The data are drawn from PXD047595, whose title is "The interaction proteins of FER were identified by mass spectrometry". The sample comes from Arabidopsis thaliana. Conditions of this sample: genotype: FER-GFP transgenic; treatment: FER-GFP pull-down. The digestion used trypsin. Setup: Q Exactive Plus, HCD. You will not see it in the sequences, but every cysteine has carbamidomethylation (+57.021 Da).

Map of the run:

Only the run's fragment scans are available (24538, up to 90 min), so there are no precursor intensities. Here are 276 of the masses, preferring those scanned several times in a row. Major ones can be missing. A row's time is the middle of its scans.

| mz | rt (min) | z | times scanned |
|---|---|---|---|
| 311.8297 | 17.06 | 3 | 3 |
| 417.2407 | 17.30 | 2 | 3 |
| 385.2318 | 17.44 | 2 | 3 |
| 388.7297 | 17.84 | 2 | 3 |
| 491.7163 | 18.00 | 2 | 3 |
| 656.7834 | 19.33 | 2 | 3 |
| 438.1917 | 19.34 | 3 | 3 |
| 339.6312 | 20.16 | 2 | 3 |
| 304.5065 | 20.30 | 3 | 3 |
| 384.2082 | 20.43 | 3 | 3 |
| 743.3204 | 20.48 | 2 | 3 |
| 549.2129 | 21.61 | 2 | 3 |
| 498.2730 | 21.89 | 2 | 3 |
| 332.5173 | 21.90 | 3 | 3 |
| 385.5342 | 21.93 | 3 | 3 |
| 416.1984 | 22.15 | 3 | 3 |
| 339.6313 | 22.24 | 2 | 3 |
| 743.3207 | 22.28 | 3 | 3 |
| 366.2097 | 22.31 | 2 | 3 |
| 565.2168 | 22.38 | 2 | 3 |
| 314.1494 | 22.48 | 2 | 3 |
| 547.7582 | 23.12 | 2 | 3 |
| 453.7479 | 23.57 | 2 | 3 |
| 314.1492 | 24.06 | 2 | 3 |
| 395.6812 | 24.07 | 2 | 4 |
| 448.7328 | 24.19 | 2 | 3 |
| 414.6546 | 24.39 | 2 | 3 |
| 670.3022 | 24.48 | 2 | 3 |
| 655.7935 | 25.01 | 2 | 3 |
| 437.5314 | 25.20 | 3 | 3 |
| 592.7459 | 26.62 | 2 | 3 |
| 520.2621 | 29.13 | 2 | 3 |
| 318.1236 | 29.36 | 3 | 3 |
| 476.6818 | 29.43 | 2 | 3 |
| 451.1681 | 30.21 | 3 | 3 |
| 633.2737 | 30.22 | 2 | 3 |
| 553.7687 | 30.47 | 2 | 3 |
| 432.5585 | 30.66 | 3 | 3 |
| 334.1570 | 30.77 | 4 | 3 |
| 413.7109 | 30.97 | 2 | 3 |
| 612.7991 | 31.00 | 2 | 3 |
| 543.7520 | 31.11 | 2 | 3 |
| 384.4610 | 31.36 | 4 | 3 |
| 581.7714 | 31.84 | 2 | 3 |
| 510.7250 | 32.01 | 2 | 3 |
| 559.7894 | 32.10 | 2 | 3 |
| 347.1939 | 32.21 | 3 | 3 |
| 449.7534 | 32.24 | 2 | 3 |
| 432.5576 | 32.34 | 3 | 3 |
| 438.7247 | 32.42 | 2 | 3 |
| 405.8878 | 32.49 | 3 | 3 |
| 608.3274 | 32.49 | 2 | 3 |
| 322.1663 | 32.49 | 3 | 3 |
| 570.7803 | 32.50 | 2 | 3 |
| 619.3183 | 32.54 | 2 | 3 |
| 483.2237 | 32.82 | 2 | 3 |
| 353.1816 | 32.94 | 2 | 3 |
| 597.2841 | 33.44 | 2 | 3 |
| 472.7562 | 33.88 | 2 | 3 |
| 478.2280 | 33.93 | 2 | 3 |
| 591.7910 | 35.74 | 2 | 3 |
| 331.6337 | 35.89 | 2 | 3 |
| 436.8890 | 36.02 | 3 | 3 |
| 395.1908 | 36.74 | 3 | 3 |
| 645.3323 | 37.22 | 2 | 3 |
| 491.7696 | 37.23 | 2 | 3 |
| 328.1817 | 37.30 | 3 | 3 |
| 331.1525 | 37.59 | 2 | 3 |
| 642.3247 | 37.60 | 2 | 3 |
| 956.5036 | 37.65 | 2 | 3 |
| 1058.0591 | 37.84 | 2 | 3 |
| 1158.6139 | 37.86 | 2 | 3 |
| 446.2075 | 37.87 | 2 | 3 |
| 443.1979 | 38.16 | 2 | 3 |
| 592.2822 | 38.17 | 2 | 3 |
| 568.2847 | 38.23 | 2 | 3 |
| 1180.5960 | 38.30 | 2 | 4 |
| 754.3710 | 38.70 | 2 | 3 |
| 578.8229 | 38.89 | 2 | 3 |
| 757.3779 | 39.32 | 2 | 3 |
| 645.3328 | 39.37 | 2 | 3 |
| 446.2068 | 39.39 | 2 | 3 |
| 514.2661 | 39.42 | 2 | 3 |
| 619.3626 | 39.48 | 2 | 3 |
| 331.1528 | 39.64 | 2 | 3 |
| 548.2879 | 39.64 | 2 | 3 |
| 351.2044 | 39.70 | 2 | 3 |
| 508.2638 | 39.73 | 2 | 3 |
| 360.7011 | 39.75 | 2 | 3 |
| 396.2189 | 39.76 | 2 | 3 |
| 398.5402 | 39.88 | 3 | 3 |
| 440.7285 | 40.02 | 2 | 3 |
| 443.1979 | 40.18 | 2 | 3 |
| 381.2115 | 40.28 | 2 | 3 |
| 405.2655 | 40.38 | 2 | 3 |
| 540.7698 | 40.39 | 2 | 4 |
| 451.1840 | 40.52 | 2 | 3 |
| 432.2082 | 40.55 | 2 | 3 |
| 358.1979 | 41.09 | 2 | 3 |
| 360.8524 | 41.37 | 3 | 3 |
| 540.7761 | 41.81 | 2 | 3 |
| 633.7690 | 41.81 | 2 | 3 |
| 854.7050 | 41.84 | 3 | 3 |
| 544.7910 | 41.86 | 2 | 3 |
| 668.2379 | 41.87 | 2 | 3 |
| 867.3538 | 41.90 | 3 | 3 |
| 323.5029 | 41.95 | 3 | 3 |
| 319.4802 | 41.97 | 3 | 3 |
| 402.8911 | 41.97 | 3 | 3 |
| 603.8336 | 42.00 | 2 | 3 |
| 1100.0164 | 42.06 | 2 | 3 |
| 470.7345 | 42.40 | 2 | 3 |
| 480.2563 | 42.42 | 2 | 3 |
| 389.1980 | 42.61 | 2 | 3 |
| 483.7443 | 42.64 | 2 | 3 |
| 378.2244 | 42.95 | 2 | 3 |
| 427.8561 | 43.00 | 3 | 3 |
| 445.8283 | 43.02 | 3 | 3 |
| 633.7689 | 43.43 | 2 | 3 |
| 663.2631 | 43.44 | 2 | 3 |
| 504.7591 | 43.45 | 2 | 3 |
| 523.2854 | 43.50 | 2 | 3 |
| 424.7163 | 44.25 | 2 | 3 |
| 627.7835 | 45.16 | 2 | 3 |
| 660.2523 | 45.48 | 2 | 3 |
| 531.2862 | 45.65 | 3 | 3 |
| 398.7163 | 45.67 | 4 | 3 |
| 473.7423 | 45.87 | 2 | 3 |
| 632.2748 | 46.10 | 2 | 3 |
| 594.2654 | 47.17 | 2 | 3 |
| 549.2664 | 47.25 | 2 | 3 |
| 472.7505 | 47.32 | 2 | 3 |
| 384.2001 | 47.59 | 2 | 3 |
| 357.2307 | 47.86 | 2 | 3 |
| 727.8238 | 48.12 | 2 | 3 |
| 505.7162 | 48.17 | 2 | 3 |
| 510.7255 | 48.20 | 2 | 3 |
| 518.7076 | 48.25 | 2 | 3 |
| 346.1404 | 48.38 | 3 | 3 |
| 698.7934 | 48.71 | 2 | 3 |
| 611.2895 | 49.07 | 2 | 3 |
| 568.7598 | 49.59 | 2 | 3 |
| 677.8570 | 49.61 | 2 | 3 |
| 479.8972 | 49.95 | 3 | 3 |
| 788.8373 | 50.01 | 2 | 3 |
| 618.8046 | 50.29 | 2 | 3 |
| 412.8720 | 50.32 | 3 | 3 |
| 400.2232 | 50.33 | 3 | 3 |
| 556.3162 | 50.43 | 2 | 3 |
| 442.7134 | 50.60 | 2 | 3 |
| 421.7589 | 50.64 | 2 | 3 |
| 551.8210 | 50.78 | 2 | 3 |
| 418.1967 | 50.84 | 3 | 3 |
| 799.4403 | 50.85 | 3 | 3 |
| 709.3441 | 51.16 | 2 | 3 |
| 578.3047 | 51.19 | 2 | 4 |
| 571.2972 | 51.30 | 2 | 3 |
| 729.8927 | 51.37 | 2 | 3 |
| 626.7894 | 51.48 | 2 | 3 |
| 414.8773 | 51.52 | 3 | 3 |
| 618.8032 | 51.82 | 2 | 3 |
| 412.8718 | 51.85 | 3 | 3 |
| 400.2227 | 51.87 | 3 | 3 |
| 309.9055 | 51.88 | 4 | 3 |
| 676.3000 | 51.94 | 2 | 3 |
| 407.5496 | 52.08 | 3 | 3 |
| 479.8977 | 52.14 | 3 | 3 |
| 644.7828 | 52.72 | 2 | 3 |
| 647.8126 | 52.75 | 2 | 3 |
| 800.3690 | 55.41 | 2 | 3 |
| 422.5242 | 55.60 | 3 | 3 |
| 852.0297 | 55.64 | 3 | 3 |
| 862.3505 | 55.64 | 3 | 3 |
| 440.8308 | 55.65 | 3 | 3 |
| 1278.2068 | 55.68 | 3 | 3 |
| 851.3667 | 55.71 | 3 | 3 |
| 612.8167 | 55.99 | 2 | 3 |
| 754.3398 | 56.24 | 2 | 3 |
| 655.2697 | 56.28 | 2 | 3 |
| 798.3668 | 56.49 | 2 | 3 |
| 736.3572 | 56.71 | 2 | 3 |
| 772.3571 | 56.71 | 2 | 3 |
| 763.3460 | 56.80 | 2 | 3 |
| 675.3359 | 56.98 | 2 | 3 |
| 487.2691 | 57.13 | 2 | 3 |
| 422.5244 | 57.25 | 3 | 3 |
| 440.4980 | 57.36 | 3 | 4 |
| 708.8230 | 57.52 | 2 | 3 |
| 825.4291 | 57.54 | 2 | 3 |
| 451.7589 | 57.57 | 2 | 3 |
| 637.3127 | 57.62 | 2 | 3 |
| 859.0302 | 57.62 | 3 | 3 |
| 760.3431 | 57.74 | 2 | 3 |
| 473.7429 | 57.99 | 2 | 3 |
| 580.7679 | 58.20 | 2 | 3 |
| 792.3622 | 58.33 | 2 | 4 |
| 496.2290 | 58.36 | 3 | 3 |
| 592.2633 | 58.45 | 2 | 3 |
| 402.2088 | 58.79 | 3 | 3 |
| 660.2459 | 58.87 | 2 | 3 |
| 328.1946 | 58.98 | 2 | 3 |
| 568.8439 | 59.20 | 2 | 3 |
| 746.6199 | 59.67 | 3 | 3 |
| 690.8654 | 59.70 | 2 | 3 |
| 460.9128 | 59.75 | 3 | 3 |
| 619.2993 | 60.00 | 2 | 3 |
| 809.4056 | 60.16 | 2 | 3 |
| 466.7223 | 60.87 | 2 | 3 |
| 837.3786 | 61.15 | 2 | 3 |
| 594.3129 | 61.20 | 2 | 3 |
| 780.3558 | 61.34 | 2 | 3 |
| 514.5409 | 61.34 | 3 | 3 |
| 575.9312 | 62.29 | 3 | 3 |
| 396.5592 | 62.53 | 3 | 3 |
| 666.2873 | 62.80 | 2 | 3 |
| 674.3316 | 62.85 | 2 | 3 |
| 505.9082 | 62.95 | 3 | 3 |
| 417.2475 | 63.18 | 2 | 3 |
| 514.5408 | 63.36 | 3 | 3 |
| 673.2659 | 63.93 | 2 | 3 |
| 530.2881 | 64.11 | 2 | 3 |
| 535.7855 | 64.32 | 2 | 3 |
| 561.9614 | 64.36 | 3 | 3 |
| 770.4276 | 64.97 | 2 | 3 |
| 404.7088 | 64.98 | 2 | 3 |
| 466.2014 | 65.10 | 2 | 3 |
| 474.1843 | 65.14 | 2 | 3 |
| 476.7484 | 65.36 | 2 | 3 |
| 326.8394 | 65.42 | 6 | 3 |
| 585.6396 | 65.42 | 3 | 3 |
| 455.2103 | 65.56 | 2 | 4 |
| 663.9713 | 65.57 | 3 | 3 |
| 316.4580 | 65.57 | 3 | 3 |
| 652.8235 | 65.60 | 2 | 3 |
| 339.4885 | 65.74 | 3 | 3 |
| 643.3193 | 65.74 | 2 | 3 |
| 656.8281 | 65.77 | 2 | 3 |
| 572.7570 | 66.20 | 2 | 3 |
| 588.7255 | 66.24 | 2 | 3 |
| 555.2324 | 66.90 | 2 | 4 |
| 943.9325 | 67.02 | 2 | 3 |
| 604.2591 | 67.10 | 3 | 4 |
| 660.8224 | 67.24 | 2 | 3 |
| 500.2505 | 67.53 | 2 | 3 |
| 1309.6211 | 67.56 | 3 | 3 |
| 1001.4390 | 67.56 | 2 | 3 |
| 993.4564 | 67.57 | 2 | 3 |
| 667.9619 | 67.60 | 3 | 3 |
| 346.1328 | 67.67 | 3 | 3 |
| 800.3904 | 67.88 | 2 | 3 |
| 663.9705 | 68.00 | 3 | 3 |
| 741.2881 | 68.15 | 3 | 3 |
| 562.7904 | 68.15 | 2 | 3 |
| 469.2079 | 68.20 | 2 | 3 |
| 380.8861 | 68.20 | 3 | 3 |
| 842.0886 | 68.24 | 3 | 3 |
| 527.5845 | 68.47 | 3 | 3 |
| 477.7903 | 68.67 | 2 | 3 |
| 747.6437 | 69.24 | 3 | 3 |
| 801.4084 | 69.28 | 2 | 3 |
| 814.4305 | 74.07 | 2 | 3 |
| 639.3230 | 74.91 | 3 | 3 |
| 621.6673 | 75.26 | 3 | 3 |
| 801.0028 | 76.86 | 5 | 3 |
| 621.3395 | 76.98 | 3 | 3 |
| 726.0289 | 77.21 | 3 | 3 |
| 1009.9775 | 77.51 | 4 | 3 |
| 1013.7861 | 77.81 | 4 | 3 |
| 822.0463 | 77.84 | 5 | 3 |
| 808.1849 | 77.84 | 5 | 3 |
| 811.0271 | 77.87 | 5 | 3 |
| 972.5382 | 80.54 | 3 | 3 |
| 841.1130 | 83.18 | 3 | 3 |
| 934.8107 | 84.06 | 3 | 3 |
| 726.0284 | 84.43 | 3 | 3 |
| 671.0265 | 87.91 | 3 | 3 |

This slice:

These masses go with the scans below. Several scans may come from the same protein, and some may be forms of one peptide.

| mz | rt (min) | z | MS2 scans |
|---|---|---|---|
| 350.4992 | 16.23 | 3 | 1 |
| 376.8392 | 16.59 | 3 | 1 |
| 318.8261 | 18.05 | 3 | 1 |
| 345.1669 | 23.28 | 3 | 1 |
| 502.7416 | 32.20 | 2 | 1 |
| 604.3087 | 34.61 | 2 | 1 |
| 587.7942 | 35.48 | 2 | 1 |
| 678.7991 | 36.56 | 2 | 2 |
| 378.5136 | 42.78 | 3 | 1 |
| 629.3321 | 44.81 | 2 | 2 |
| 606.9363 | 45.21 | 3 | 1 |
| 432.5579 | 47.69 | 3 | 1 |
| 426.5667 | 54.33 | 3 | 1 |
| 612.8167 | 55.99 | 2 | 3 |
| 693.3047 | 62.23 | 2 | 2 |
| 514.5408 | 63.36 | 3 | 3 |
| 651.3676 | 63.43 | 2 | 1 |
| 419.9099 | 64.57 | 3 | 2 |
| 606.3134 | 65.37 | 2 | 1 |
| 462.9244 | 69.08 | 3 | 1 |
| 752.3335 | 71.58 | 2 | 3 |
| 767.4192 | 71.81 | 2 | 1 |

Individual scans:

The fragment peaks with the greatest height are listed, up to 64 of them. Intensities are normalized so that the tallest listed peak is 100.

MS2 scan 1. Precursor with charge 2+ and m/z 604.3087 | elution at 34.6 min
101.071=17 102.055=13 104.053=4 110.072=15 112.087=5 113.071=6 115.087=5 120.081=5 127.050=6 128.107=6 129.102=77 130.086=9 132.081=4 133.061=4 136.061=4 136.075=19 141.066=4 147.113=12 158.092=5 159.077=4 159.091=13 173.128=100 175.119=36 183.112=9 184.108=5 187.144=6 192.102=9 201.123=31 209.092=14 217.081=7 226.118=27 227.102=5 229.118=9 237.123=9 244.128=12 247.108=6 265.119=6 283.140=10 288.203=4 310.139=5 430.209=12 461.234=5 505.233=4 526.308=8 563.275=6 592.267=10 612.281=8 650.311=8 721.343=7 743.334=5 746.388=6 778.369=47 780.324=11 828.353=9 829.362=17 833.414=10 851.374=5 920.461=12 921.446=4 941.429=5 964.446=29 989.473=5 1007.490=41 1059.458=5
Potential peptides: {"TVSSSGYHTLR": "99%"}
Assigned peaks:
ion	m/z
H immonium	110.072
R-NH3 immonium	112.087
Y immonium	136.075
y1-NH3	158.092
a2	173.128
y1	175.119
b2-H2O	183.112
b2	201.123
y2	288.203
y4	526.308
y6	746.388
y8	920.461
y9-H2O	989.473
y9	1007.490

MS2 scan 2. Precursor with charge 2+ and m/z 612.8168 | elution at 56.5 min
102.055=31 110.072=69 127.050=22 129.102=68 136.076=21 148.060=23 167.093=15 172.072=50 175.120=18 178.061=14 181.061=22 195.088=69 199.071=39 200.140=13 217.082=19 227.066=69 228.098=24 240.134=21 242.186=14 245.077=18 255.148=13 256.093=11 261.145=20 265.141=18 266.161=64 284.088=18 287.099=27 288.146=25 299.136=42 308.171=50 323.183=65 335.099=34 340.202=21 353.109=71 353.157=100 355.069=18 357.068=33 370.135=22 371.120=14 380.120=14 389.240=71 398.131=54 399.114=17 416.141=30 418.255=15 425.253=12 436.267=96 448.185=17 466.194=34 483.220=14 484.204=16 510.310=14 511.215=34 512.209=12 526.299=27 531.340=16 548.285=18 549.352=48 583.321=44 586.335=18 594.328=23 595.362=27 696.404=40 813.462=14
Potential peptides: {"EDGNILGHKLE": "99%"}
Assigned peaks:
ion	m/z
a1	102.055
H immonium	110.072
y1	148.060
a2	217.082
b2-H2O	227.066
b2	245.077
y2	261.145
b3-H2O	284.088
internal DGN	287.099
internal LGH	308.171
internal GHK	323.183
y3	389.240
b4-H2O	398.131
b4-NH3	399.114
b4	416.141
internal LGHK	436.267
b5-H2O	511.215
y4	526.299
y5	583.321
y6	696.404

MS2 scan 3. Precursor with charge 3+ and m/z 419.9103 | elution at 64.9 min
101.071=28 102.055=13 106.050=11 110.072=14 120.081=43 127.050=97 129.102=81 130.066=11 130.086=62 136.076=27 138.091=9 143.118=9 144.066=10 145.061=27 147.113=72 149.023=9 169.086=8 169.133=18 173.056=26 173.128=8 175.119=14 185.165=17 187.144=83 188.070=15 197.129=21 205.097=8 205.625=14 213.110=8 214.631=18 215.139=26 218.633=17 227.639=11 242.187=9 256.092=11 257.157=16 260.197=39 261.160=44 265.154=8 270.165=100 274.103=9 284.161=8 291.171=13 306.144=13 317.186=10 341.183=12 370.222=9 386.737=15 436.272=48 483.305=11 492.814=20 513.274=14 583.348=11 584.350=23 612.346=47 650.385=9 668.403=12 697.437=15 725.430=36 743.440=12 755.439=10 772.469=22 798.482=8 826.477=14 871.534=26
Potential peptides: {"GDTLVNRIELK": "99%"}
Assigned peaks:
ion	m/z
E immonium	102.055
y1-H2O	129.102
y1-NH3	130.086
a2	145.061
y1	147.113
b2	173.056
y2-H2O	242.187
b3-H2O	256.092
y2	260.197
b3	274.103
internal VNR	370.222
y6^2	386.737
y7^2	436.272
internal LVNR	483.305
y8^2	492.814
internal NRIE	513.274
y6-NH3	755.439
y6	772.469
y7	871.534

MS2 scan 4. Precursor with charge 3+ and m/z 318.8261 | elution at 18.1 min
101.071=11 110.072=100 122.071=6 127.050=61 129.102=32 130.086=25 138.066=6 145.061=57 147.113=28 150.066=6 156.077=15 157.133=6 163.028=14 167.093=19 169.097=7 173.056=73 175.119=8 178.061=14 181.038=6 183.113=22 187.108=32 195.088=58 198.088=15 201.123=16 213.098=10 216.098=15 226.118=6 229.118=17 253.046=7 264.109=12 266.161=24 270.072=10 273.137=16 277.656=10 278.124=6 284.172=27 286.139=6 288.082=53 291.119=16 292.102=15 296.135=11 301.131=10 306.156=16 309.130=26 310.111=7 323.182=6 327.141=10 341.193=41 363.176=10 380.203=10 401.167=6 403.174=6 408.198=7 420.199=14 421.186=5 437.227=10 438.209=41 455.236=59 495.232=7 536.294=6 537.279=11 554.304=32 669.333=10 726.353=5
Potential peptides: {"LDGDVNGHK": "99%"}
Assigned peaks:
ion	m/z
H immonium	110.072
y1-H2O	129.102
y1-NH3	130.086
y1	147.113
a2	201.123
b2	229.118
y2-H2O	266.161
y5^2	277.656
y2	284.172
b3	286.139
internal DGD	288.082
internal NGH	309.130
y3-H2O	323.182
y3	341.193
b4	401.167
internal VNGH	408.198
y4-H2O	437.227
y4-NH3	438.209
y4	455.236
y5-NH3	537.279
y5	554.304
y6	669.333
y7	726.353

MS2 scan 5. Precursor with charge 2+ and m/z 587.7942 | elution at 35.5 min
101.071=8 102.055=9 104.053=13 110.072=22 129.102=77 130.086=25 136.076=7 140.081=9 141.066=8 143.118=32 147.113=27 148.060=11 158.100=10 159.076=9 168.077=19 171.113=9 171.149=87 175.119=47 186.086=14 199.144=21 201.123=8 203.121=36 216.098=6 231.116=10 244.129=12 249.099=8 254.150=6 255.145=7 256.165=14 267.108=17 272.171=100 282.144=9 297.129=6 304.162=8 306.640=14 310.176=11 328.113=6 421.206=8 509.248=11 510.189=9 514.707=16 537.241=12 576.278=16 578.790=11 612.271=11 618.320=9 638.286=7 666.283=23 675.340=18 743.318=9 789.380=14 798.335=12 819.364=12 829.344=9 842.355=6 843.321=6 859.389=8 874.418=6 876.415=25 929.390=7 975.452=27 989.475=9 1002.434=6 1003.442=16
Potential peptides: {"QGLSNGSNIER": "99%"}
Assigned peaks:
ion	m/z
a1	101.071
E immonium	102.055
b2-H2O	168.077
y1	175.119
b2	186.086
b3-NH3	282.144
y2	304.162
prec-H2O^2	578.790
y5	618.320
y6	675.340
y7	789.380
y8-NH3	859.389
y8	876.415

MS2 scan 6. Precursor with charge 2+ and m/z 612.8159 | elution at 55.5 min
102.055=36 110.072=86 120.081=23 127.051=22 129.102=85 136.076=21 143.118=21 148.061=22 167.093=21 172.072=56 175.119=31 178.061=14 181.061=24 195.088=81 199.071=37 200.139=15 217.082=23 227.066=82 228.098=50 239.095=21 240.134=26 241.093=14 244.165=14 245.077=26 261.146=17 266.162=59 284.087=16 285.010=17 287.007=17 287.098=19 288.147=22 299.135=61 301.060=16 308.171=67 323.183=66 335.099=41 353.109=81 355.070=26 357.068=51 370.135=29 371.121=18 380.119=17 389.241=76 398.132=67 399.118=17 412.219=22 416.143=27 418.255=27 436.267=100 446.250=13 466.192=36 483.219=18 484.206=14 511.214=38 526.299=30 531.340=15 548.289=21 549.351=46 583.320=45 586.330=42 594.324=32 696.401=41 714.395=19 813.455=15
The same precursor as scan 2. Shared peaks include scan 2's b2, b4, y1, y2, y3, y4, y5 and y6.
Potential peptides: {"EDGNILGHKLE": "99%"}
Assigned peaks:
ion	m/z
a1	102.055
H immonium	110.072
y1	148.061
a2	217.082
b2-H2O	227.066
b2	245.077
y2	261.146
b3-H2O	284.087
internal DGN	287.098
internal LGH	308.171
internal GHK	323.183
y3	389.241
b4-H2O	398.132
b4-NH3	399.118
b4	416.143
internal LGHK	436.267
b5-H2O	511.214
y4	526.299
y10^2	548.289
y5	583.320
y6	696.401

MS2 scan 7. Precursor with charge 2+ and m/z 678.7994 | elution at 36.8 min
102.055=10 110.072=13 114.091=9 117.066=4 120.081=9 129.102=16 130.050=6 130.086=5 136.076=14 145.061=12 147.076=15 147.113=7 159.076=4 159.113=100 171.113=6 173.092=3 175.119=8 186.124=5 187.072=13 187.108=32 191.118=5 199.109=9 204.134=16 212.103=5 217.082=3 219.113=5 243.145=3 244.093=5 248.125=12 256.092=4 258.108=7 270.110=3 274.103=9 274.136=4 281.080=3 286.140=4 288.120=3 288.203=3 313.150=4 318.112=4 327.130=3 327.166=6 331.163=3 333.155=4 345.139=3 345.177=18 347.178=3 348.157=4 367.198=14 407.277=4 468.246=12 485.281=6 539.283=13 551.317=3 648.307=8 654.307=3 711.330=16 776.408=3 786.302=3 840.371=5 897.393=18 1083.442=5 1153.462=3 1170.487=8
Potential peptides: {"SVSGEGEGDATYGK": "99%"}
Assigned peaks:
ion	m/z
E immonium	102.055
internal SG-CO	117.066
y1-H2O	129.102
y1-NH3	130.086
Y immonium	136.076
internal SG	145.061
y1	147.113
internal GE-CO	159.076
a2	159.113
internal AT	173.092
y2-H2O	186.124
internal GE	187.072
b2	187.108
y2	204.134
internal GEG	244.093
internal SGE-H2O	256.092
internal DAT-H2O	270.110
internal SGE	274.103
b3	274.136
internal DAT	288.120
b4-H2O	313.150
b4	331.163
internal GDAT	345.139
y3	367.198
y4	468.246
y5	539.283
y6	654.307
y7	711.330
y8	840.371
y9	897.393
b12	1153.462
y12	1170.487

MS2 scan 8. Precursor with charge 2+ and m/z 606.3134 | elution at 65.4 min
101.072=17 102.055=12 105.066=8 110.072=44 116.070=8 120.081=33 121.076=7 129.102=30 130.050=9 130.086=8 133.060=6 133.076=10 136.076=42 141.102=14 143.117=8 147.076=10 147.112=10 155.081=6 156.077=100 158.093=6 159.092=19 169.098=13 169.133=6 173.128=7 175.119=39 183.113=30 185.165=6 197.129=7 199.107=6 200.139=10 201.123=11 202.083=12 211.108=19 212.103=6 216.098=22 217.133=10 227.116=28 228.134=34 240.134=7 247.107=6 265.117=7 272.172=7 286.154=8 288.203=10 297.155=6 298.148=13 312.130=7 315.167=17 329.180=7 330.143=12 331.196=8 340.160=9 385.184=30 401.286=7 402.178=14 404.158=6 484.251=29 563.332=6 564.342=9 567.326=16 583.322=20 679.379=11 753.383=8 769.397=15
Potential peptides: no confident match

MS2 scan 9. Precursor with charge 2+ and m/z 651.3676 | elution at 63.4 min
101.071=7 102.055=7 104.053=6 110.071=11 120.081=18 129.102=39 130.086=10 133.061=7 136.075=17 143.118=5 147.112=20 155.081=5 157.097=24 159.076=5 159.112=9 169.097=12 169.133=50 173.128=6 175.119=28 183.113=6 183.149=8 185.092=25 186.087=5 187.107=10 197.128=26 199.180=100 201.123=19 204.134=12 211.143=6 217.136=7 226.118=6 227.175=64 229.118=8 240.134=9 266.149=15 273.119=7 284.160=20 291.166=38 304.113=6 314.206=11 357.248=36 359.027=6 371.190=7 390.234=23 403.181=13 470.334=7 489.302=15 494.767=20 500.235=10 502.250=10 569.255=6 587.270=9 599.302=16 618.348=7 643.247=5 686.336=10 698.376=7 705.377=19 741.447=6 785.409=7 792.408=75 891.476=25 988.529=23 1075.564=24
Potential peptides: {"ILSPVSSEVVSGK": "99%"}
Assigned peaks:
ion	m/z
E immonium	102.055
y1-H2O	129.102
y1-NH3	130.086
y1	147.112
internal SP-CO	157.097
internal PV-CO	169.133
internal LS-CO	173.128
internal LS-H2O	183.113
internal SP	185.092
y2-NH3	187.107
internal PV	197.128
a2	199.180
internal LS	201.123
y2	204.134
b2	227.175
internal EV	229.118
internal SPV-H2O	266.149
internal SPV	284.160
y3	291.166
internal SSE	304.113
b3	314.206
internal SPVS	371.190
y4	390.234
internal VSSE	403.181
y5	489.302
y10^2	494.767
internal PVSSE	500.235
internal PVSSEV	599.302
y6	618.348
y7	705.377
y8	792.408
y9	891.476
y10	988.529
y11	1075.564

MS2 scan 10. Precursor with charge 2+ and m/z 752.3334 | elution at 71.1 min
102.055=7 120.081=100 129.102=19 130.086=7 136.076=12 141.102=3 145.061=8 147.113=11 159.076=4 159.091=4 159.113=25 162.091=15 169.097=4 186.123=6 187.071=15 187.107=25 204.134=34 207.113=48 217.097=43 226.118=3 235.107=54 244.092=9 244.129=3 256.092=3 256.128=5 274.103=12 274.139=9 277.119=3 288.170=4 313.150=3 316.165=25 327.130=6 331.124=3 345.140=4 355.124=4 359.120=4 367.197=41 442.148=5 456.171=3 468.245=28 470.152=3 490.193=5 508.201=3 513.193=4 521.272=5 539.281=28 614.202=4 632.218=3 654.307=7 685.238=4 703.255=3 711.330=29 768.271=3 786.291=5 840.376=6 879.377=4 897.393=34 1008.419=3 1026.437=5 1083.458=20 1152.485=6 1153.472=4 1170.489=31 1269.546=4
Compared with scan 7, the neutral mass is about 147.07 Da heavier. Shared peaks include that scan's y3, y4, y5, y6, y7, y8, y9 and y12.
Potential peptides: {"FSVSGEGEGDATYGK": "99%"}
Assigned peaks:
ion	m/z
E immonium	102.055
F immonium	120.081
y1-H2O	129.102
y1-NH3	130.086
Y immonium	136.076
internal SG	145.061
y1	147.113
internal GE-CO	159.076
y2-H2O	186.123
internal GE	187.071
y2-NH3	187.107
y2	204.134
a2	207.113
b2-H2O	217.097
internal VSG-H2O	226.118
b2	235.107
internal GEG	244.092
internal VSG	244.129
internal SGE-H2O	256.092
internal SVS-H2O	256.128
internal SGE	274.103
internal SVS	274.139
b3-H2O	316.165
internal SGEG	331.124
internal GDAT	345.140
internal GEGD	359.120
y3	367.197
y4	468.245
y5-H2O	521.272
y5	539.281
y6	654.307
y7	711.330
y8	840.376
y9-H2O	879.377
y9	897.393
y10-H2O	1008.419
y10	1026.437
y11	1083.458
y12-H2O	1152.485
y12-NH3	1153.472
y12	1170.489

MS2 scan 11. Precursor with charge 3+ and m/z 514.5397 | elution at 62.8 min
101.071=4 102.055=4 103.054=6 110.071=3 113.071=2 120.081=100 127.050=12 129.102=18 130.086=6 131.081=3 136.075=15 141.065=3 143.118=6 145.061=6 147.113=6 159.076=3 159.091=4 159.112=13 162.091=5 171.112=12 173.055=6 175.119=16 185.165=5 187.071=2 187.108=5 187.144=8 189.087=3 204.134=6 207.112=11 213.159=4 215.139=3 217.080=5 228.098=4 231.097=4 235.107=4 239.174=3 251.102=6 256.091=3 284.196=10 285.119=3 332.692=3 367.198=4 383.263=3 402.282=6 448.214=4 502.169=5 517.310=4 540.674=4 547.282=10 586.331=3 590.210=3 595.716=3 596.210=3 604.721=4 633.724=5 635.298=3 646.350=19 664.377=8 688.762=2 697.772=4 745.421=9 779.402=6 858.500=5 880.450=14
Potential peptides: {"FSVSGEGEGDATYGK, carrying a calcium ion in place of two protons (+37.947 Da) at an undetermined site": "40%", "other": "60%"}
Assigned peaks:
ion	m/z
E immonium	102.055
F immonium	120.081
y1-H2O	129.102
y1-NH3	130.086
Y immonium	136.075
y1	147.113
y2-NH3	187.108
y2	204.134
a2	207.112
b2	235.107
y3	367.198
y12-H2O^2	595.716
y12-NH3^2	596.210
y12^2	604.721
y14-H2O^2	688.762
y14^2	697.772

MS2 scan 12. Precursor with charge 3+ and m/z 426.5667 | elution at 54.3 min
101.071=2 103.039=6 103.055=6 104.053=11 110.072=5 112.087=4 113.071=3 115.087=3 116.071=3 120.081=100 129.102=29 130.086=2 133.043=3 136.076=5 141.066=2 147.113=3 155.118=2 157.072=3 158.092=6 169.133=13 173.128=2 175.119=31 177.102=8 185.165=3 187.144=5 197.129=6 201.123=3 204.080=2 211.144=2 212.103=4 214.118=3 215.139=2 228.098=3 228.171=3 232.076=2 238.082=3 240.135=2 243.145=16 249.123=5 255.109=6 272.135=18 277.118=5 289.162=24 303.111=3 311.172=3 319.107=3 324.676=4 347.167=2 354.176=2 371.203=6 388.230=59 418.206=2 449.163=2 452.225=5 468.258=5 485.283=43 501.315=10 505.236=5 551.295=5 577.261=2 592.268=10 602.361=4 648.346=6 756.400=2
Potential peptides: {"VKFEGDTLVNR": "99%"}
Assigned peaks:
ion	m/z
R-NH3 immonium	112.087
F immonium	120.081
y1-NH3	158.092
y1	175.119
internal TL-CO	187.144
internal TL-H2O	197.129
b2-NH3	211.144
internal VN	214.118
internal TL	215.139
b2	228.171
internal FE-CO	249.123
y2-NH3	272.135
internal FE	277.118
y2	289.162
y3-NH3	371.203
y3	388.230
internal FEGD	449.163
y8^2	452.225
y4	501.315
y5	602.361
y7-H2O	756.400

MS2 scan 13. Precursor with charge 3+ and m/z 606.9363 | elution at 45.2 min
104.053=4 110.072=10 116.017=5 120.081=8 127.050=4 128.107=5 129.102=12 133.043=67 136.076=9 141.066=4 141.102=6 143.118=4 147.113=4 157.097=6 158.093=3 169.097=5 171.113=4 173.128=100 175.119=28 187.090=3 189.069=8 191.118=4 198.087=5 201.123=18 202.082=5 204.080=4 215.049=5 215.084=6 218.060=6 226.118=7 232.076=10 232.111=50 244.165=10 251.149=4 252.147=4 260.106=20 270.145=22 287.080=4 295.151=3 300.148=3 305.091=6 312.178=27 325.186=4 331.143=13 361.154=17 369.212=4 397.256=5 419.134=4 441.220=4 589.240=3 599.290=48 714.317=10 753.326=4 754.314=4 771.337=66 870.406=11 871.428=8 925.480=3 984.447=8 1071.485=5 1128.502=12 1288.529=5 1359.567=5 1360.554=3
Potential peptides: {"SLCVACGSNVGDGTEHR": "99%"}
Assigned peaks:
ion	m/z
H immonium	110.072
internal VG-CO	129.102
C(cam) immonium	133.043
internal VA-CO	143.118
internal VG	157.097
y1-NH3	158.093
internal VA	171.113
a2	173.128
y1	175.119
b2	201.123
internal SN	202.082
internal AC-CO	204.080
internal CG	218.060
internal AC	232.076
internal CV-CO	232.111
internal CV	260.106
internal CGS-H2O	287.080
y2-NH3	295.151
y5^2	300.148
internal CGS	305.091
y2	312.178
internal CVA	331.143
b3	361.154
internal CGSN	419.134
y3	441.220
y5	599.290
y6	714.317
y7-H2O	753.326
y7-NH3	754.314
y7	771.337
y8	870.406
y9	984.447
y10	1071.485
y11	1128.502
y12	1288.529
y13	1359.567
b14-H2O	1360.554

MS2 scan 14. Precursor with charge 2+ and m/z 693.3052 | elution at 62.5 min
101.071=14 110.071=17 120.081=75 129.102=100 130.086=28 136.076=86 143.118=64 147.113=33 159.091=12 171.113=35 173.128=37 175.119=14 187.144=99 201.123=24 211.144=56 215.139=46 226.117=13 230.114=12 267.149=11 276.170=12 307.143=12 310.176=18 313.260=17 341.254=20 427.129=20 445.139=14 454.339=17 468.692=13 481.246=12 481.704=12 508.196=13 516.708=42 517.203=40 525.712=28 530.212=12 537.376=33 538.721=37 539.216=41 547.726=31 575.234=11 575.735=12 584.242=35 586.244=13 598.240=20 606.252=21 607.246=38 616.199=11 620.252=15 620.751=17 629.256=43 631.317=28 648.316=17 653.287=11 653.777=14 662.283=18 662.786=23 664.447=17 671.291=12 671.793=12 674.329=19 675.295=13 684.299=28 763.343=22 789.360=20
Potential peptides: {"TIFFKDDGNYK + a calcium ion in place of two protons (+37.947 Da) (site open)": "90%"}
Assigned peaks:
ion	m/z
F immonium	120.081
y1-H2O	129.102
y1-NH3	130.086
Y immonium	136.076
y1	147.113
a2	187.144
b2	215.139
y2	310.176
y4	481.246
b8^2	481.704
b9-NH3^2	530.212
b9^2	538.721
y9^2	586.244
b10^2	620.252
b10^2 isotope	620.751
prec-H2O^2	684.299

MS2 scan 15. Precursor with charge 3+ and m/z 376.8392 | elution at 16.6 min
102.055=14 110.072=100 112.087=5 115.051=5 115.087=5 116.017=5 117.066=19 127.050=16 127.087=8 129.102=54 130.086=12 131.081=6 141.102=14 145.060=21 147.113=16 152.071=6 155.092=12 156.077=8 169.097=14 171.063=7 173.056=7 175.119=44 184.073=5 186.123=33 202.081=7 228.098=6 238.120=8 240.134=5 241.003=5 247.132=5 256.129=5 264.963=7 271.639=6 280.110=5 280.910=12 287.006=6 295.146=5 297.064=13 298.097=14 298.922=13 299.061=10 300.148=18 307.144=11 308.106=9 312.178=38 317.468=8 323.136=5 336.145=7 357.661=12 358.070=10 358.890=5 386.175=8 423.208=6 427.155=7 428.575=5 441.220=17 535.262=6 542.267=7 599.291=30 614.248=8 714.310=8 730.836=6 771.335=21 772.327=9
Against scan 13, this peptide measures about 690.29 Da lighter. Shared peaks include scan 13's y1, y2, y3, y5, y5^2, y6 and y7.
Potential peptides: {"GSNVGDGTEHR": "99%"}
Assigned peaks:
ion	m/z
E immonium	102.055
H immonium	110.072
R-NH3 immonium	112.087
a2	117.066
b2-H2O	127.050
b2	145.060
internal GD	173.056
y1	175.119
internal SN-H2O	184.073
internal SN	202.081
y4^2	271.639
y5^2	300.148
y2	312.178
y6^2	357.661
y7^2	386.175
y3-H2O	423.208
y3	441.220
y4	542.267
y5	599.291
y6	714.310
y7	771.335

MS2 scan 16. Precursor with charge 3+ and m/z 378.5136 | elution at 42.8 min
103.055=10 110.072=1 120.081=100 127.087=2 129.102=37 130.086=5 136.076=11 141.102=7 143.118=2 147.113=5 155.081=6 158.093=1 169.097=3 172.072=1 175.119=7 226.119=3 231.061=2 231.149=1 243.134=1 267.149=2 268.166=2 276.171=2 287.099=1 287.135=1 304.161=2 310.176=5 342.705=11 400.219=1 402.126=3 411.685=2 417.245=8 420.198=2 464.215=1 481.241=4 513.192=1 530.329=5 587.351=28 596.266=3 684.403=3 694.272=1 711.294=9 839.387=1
Relative to scan 14, the neutral mass is about 252.08 Da lighter. The peaks in common include that scan's y1, y2 and y4.
Potential peptides: {"FFKDDGNYK": "99%"}
Assigned peaks:
ion	m/z
F immonium	120.081
y1-H2O	129.102
y1-NH3	130.086
Y immonium	136.076
y1	147.113
internal GN	172.072
internal DD	231.061
a2	267.149
internal FK	276.171
internal DGN	287.099
y2	310.176
internal DDGN	402.126
y7-NH3^2	411.685
y7^2	420.198
y4-NH3	464.215
y4	481.241
y5	596.266
y6-NH3	694.272
y6	711.294
y7	839.387

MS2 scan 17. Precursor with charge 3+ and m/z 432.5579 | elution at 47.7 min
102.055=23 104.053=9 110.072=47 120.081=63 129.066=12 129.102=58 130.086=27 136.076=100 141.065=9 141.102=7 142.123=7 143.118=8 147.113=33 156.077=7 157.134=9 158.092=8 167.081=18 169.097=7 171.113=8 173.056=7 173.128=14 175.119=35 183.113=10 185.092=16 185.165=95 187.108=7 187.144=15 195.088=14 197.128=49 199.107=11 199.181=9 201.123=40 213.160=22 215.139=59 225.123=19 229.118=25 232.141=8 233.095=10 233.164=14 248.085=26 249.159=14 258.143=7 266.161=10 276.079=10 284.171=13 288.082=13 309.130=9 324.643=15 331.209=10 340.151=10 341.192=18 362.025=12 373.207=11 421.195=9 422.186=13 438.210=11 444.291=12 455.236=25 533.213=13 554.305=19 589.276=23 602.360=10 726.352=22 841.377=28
Compared with scan 4, this peptide measures about 341.20 Da heavier. Shared peaks include that scan's y1, y2, y3, y4, y5 and y7.
Potential peptides: {"LVELDGDVNGHK": "99%"}
Assigned peaks:
ion	m/z
E immonium	102.055
H immonium	110.072
y1-H2O	129.102
y1-NH3	130.086
y1	147.113
a2	185.165
b2	213.160
y2-H2O	266.161
y2	284.171
internal DGD	288.082
internal NGH	309.130
y3	341.192
y8^2	421.195
y4-NH3	438.210
y4	455.236
y5	554.305
y7	726.352
y8	841.377

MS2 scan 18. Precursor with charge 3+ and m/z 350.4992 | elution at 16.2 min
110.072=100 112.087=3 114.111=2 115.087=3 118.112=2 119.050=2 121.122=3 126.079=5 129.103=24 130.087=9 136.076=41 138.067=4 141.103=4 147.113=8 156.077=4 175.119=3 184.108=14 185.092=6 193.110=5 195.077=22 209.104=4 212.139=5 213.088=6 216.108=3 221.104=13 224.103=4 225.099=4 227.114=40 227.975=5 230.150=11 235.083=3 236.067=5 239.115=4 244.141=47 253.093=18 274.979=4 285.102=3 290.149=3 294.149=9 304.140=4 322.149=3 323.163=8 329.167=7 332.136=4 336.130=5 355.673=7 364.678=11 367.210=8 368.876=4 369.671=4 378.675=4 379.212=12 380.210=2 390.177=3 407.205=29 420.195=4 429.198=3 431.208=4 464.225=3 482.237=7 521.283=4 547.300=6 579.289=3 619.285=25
Potential peptides: {"SRYPDHM[Oxidation]K": "95%"}
Assigned peaks:
ion	m/z
H immonium	110.072
R-NH3 immonium	112.087
y1-H2O	129.103
y1-NH3	130.087
Y immonium	136.076
y1	147.113
y3-CH4SO^2	184.108
internal PD-CO	185.092
internal PD	213.088
y3^2	216.108
internal DH-CO	225.099
b2-NH3	227.114
y2-CH4SO	230.150
b2	244.141
internal DH	253.093
internal HM[Oxidation]	285.102
y5-CH4SO^2	290.149
y2	294.149
y5^2	322.149
prec-CH4SO^3	329.167
y3-CH4SO	367.210
b6-H2O^2	369.671
b6^2	378.675
a3	379.212
b3-NH3	390.177
b3	407.205
y3	431.208
y4-CH4SO	482.237
y5-CH4SO	579.289
b5	619.285

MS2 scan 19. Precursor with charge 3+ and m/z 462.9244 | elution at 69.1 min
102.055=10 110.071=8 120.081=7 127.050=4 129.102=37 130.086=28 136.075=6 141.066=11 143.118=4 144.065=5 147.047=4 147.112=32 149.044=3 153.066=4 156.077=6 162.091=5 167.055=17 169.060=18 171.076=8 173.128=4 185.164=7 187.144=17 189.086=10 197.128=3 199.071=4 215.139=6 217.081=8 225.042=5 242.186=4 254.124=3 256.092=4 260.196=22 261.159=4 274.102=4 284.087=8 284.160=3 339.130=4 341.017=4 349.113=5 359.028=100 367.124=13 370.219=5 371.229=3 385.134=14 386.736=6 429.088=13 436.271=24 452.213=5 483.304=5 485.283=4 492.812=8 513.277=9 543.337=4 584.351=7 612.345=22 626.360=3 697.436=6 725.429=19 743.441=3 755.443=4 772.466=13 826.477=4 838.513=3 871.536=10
Against scan 3, the neutral mass is about 129.04 Da heavier. Recurring here: scan 3's y1, y2, y6, y6^2, y7, y7^2 and y8^2.
Potential peptides: {"EGDTLVNRIELK": "99%"}
Assigned peaks:
ion	m/z
a1	102.055
y1-H2O	129.102
y1-NH3	130.086
y1	147.112
b2-H2O	169.060
y2-H2O	242.186
y2	260.196
a3	274.102
b3-H2O	284.087
internal VNR	370.219
y3-H2O	371.229
b4-H2O	385.134
y6^2	386.736
y7^2	436.271
internal LVNR	483.304
y8^2	492.812
internal NRIE	513.277
y9^2	543.337
y6-NH3	755.443
y6	772.466
y7	871.536

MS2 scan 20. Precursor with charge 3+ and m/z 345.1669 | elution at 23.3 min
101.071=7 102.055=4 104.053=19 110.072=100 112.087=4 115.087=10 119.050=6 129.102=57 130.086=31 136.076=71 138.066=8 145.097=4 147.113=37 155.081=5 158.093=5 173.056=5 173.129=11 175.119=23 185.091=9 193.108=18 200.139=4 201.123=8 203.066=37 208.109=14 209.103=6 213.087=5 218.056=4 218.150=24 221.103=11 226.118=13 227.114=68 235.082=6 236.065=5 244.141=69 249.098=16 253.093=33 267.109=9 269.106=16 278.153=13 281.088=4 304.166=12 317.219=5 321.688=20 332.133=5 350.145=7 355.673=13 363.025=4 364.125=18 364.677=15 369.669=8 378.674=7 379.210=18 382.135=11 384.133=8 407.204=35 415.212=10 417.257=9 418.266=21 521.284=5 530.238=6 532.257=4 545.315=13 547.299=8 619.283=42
Compared with scan 18, the neutral mass is about 16.00 Da lighter. The peaks in common include that scan's b2, b3, b5, b6^2 and y1. Moved by the same mass, divided by the ion's charge: scan 18's y2 to 278.153, y3 to 415.212, y3^2 to 208.109.
Potential peptides: {"SRYPDHMK": "99%"}
Assigned peaks:
ion	m/z
M immonium	104.053
H immonium	110.072
R-NH3 immonium	112.087
y1-H2O	129.102
y1-NH3	130.086
Y immonium	136.076
y1	147.113
internal PD-CO	185.091
y3^2	208.109
internal PD	213.087
b2-NH3	227.114
b2	244.141
internal DH	253.093
internal HM	269.106
y2	278.153
internal PDH	350.145
b6-H2O^2	369.669
b6^2	378.674
a3	379.210
internal DHM	384.133
b3	407.204
y3	415.212
y4	530.238
b5	619.283

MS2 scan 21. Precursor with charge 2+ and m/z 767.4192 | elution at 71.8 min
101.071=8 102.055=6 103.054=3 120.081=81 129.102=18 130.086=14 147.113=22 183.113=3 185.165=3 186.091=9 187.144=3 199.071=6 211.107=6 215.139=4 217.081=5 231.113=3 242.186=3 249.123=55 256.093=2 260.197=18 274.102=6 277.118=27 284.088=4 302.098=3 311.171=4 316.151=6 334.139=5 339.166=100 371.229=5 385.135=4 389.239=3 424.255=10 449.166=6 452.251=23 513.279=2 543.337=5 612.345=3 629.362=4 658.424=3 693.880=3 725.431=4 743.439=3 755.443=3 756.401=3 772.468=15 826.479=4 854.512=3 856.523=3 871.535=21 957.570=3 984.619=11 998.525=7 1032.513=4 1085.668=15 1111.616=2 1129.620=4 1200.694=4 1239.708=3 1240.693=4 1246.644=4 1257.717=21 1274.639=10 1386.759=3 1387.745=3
Compared with scan 19, the neutral mass is about 147.07 Da heavier. Shared peaks include that scan's y1, y2, y6, y7 and y9^2.
Potential peptides: {"FEGDTLVNRIELK": "99%"}
Assigned peaks:
ion	m/z
E immonium	102.055
F immonium	120.081
y1-H2O	129.102
y1-NH3	130.086
y1	147.113
internal TL-CO	187.144
internal DT-H2O	199.071
internal TL	215.139
internal DT	217.081
y2-H2O	242.186
a2	249.123
internal GDT-H2O	256.093
y2	260.197
internal GDT	274.102
b2	277.118
internal EGD-H2O	284.088
internal EGD	302.098
b3	334.139
y3-H2O	371.229
y3	389.239
b4	449.166
internal NRIE	513.279
y9^2	543.337
y11^2	629.362
y5	658.424
y12^2	693.880
y6-NH3	755.443
y6	772.468
y7-NH3	854.512
y7	871.535
y8	984.619
b9	1032.513
y9	1085.668
y10	1200.694
y11-H2O	1239.708
y11-NH3	1240.693
a11	1246.644
y11	1257.717
b11	1274.639
y12	1386.759

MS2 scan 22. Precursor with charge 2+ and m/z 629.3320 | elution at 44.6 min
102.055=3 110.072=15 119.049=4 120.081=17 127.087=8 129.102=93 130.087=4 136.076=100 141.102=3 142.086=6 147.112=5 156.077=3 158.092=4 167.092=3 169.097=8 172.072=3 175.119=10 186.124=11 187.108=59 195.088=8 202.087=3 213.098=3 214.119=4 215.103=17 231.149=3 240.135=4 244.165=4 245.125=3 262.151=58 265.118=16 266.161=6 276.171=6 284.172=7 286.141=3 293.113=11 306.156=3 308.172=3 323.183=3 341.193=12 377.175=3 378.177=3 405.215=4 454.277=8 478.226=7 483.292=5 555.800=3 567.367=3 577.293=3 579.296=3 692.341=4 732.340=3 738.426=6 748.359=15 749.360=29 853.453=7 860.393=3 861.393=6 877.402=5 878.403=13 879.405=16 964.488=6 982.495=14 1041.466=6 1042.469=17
Potential peptides: {"FKEDGNILGHK": "99%"}
Assigned peaks:
ion	m/z
E immonium	102.055
H immonium	110.072
F immonium	120.081
y1-H2O	129.102
y1-NH3	130.087
y1	147.112
y2-H2O	266.161
b2	276.171
y2	284.172
y3-H2O	323.183
y3	341.193
b3	405.215
y4	454.277
y10^2	555.800
y5	567.367
y7	738.426
y8	853.453
y9-H2O	964.488
y9	982.495

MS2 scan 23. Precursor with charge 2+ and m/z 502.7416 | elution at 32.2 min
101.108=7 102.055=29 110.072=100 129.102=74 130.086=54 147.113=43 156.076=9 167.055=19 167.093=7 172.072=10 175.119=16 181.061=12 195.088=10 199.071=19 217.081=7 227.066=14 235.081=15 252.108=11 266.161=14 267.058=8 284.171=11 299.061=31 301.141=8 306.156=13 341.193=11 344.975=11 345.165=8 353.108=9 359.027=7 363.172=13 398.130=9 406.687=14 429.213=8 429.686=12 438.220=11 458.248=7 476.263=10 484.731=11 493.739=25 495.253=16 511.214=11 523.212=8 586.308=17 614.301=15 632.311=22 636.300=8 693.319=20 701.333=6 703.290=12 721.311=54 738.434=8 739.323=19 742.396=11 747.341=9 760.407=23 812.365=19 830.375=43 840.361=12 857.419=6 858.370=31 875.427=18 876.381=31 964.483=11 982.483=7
Against scan 22, this peptide measures about 253.18 Da lighter. Recurring here: scan 22's y1, y2 and y3.
Potential peptides: {"EDGNILGHK with a sodium ion in place of a proton (+21.982 Da) (unlocalised)": "80%", "ESFKGDGHK": "10%"}
More than one peptide fits the precursor and some of the fragments.
Assigned peaks (best match):
ion	m/z
K immonium	101.108
a1	102.055
H immonium	110.072
y1-H2O	129.102
y1-NH3	130.086
y1	147.113
y2-H2O	266.161
b2	267.058
y2	284.171
y3	341.193
y8-H2O^2	429.213
b8^2	429.686
y8^2	438.220
prec-H2O^2	493.739
a7	693.319
b7	721.311
a8	830.375
b8-H2O	840.361
y8-H2O	857.419
b8	858.370
y8	875.427

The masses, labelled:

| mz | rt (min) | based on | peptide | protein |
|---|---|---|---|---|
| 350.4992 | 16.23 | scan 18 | SRYPDHM[Oxidation]K | GFP |
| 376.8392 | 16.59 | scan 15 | GSNVGDGTEHR | DIT1 |
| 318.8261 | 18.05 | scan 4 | LDGDVNGHK | GFP |
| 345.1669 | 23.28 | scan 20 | SRYPDHMK | GFP |
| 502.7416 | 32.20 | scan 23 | EDGNILGHK with a sodium ion in place of a proton (+21.982 Da) (unlocalised) (uncertain) | GFP, if the peptide is right |
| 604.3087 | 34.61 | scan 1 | TVSSSGYHTLR | At5g24010 |
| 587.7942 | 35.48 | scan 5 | QGLSNGSNIER | At5g24010 |
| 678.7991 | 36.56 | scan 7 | SVSGEGEGDATYGK | GFP |
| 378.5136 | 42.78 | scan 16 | FFKDDGNYK | GFP |
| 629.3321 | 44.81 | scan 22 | FKEDGNILGHK | GFP |
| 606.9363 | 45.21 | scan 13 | SLCVACGSNVGDGTEHR | DIT1 |
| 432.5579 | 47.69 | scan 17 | LVELDGDVNGHK | GFP |
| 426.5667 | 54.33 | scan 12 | VKFEGDTLVNR | GFP |
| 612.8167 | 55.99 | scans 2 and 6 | EDGNILGHKLE | GFP |
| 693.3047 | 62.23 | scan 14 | TIFFKDDGNYK, carrying a calcium ion in place of two protons (+37.947 Da) at an undetermined site | GFP |
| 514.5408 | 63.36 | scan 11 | FSVSGEGEGDATYGK with a calcium ion in place of two protons (+37.947 Da) (unlocalised) (only a guess) | GFP, if the peptide is right |
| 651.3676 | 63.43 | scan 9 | ILSPVSSEVVSGK | At5g24010 |
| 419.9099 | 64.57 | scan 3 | GDTLVNRIELK | GFP |
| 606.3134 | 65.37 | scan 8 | unassigned | - |
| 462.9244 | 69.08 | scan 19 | EGDTLVNRIELK | GFP |
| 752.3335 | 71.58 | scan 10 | FSVSGEGEGDATYGK | GFP |
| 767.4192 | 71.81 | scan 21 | FEGDTLVNRIELK | GFP |

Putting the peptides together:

- Scans 1, 5 and 9: 3 peptides of Probable receptor-like protein kinase At5g24010 (At5g24010, Q9FLW0). These scans cover residues 392-404, 466-476 and 789-799 of its 824 residues.
- Scans 2, 3, 4, 6, 7, 10, 12, 14, 16, 17, 18, 19, 20, 21 and 22: 13 peptides of Green fluorescent protein (GFP, P42212, Aequorea victoria). These scans cover residues 15-41, 72-79, 97-107, 112-126 and 130-142 of its 238 residues. Scans 11 and 23 may belong here too.
- Scans 13 and 15: 2 peptides of Dicarboxylate transporter 1, chloroplastic (DIT1, Q9LXV3). These scans cover residues 239-255 of its 557 residues.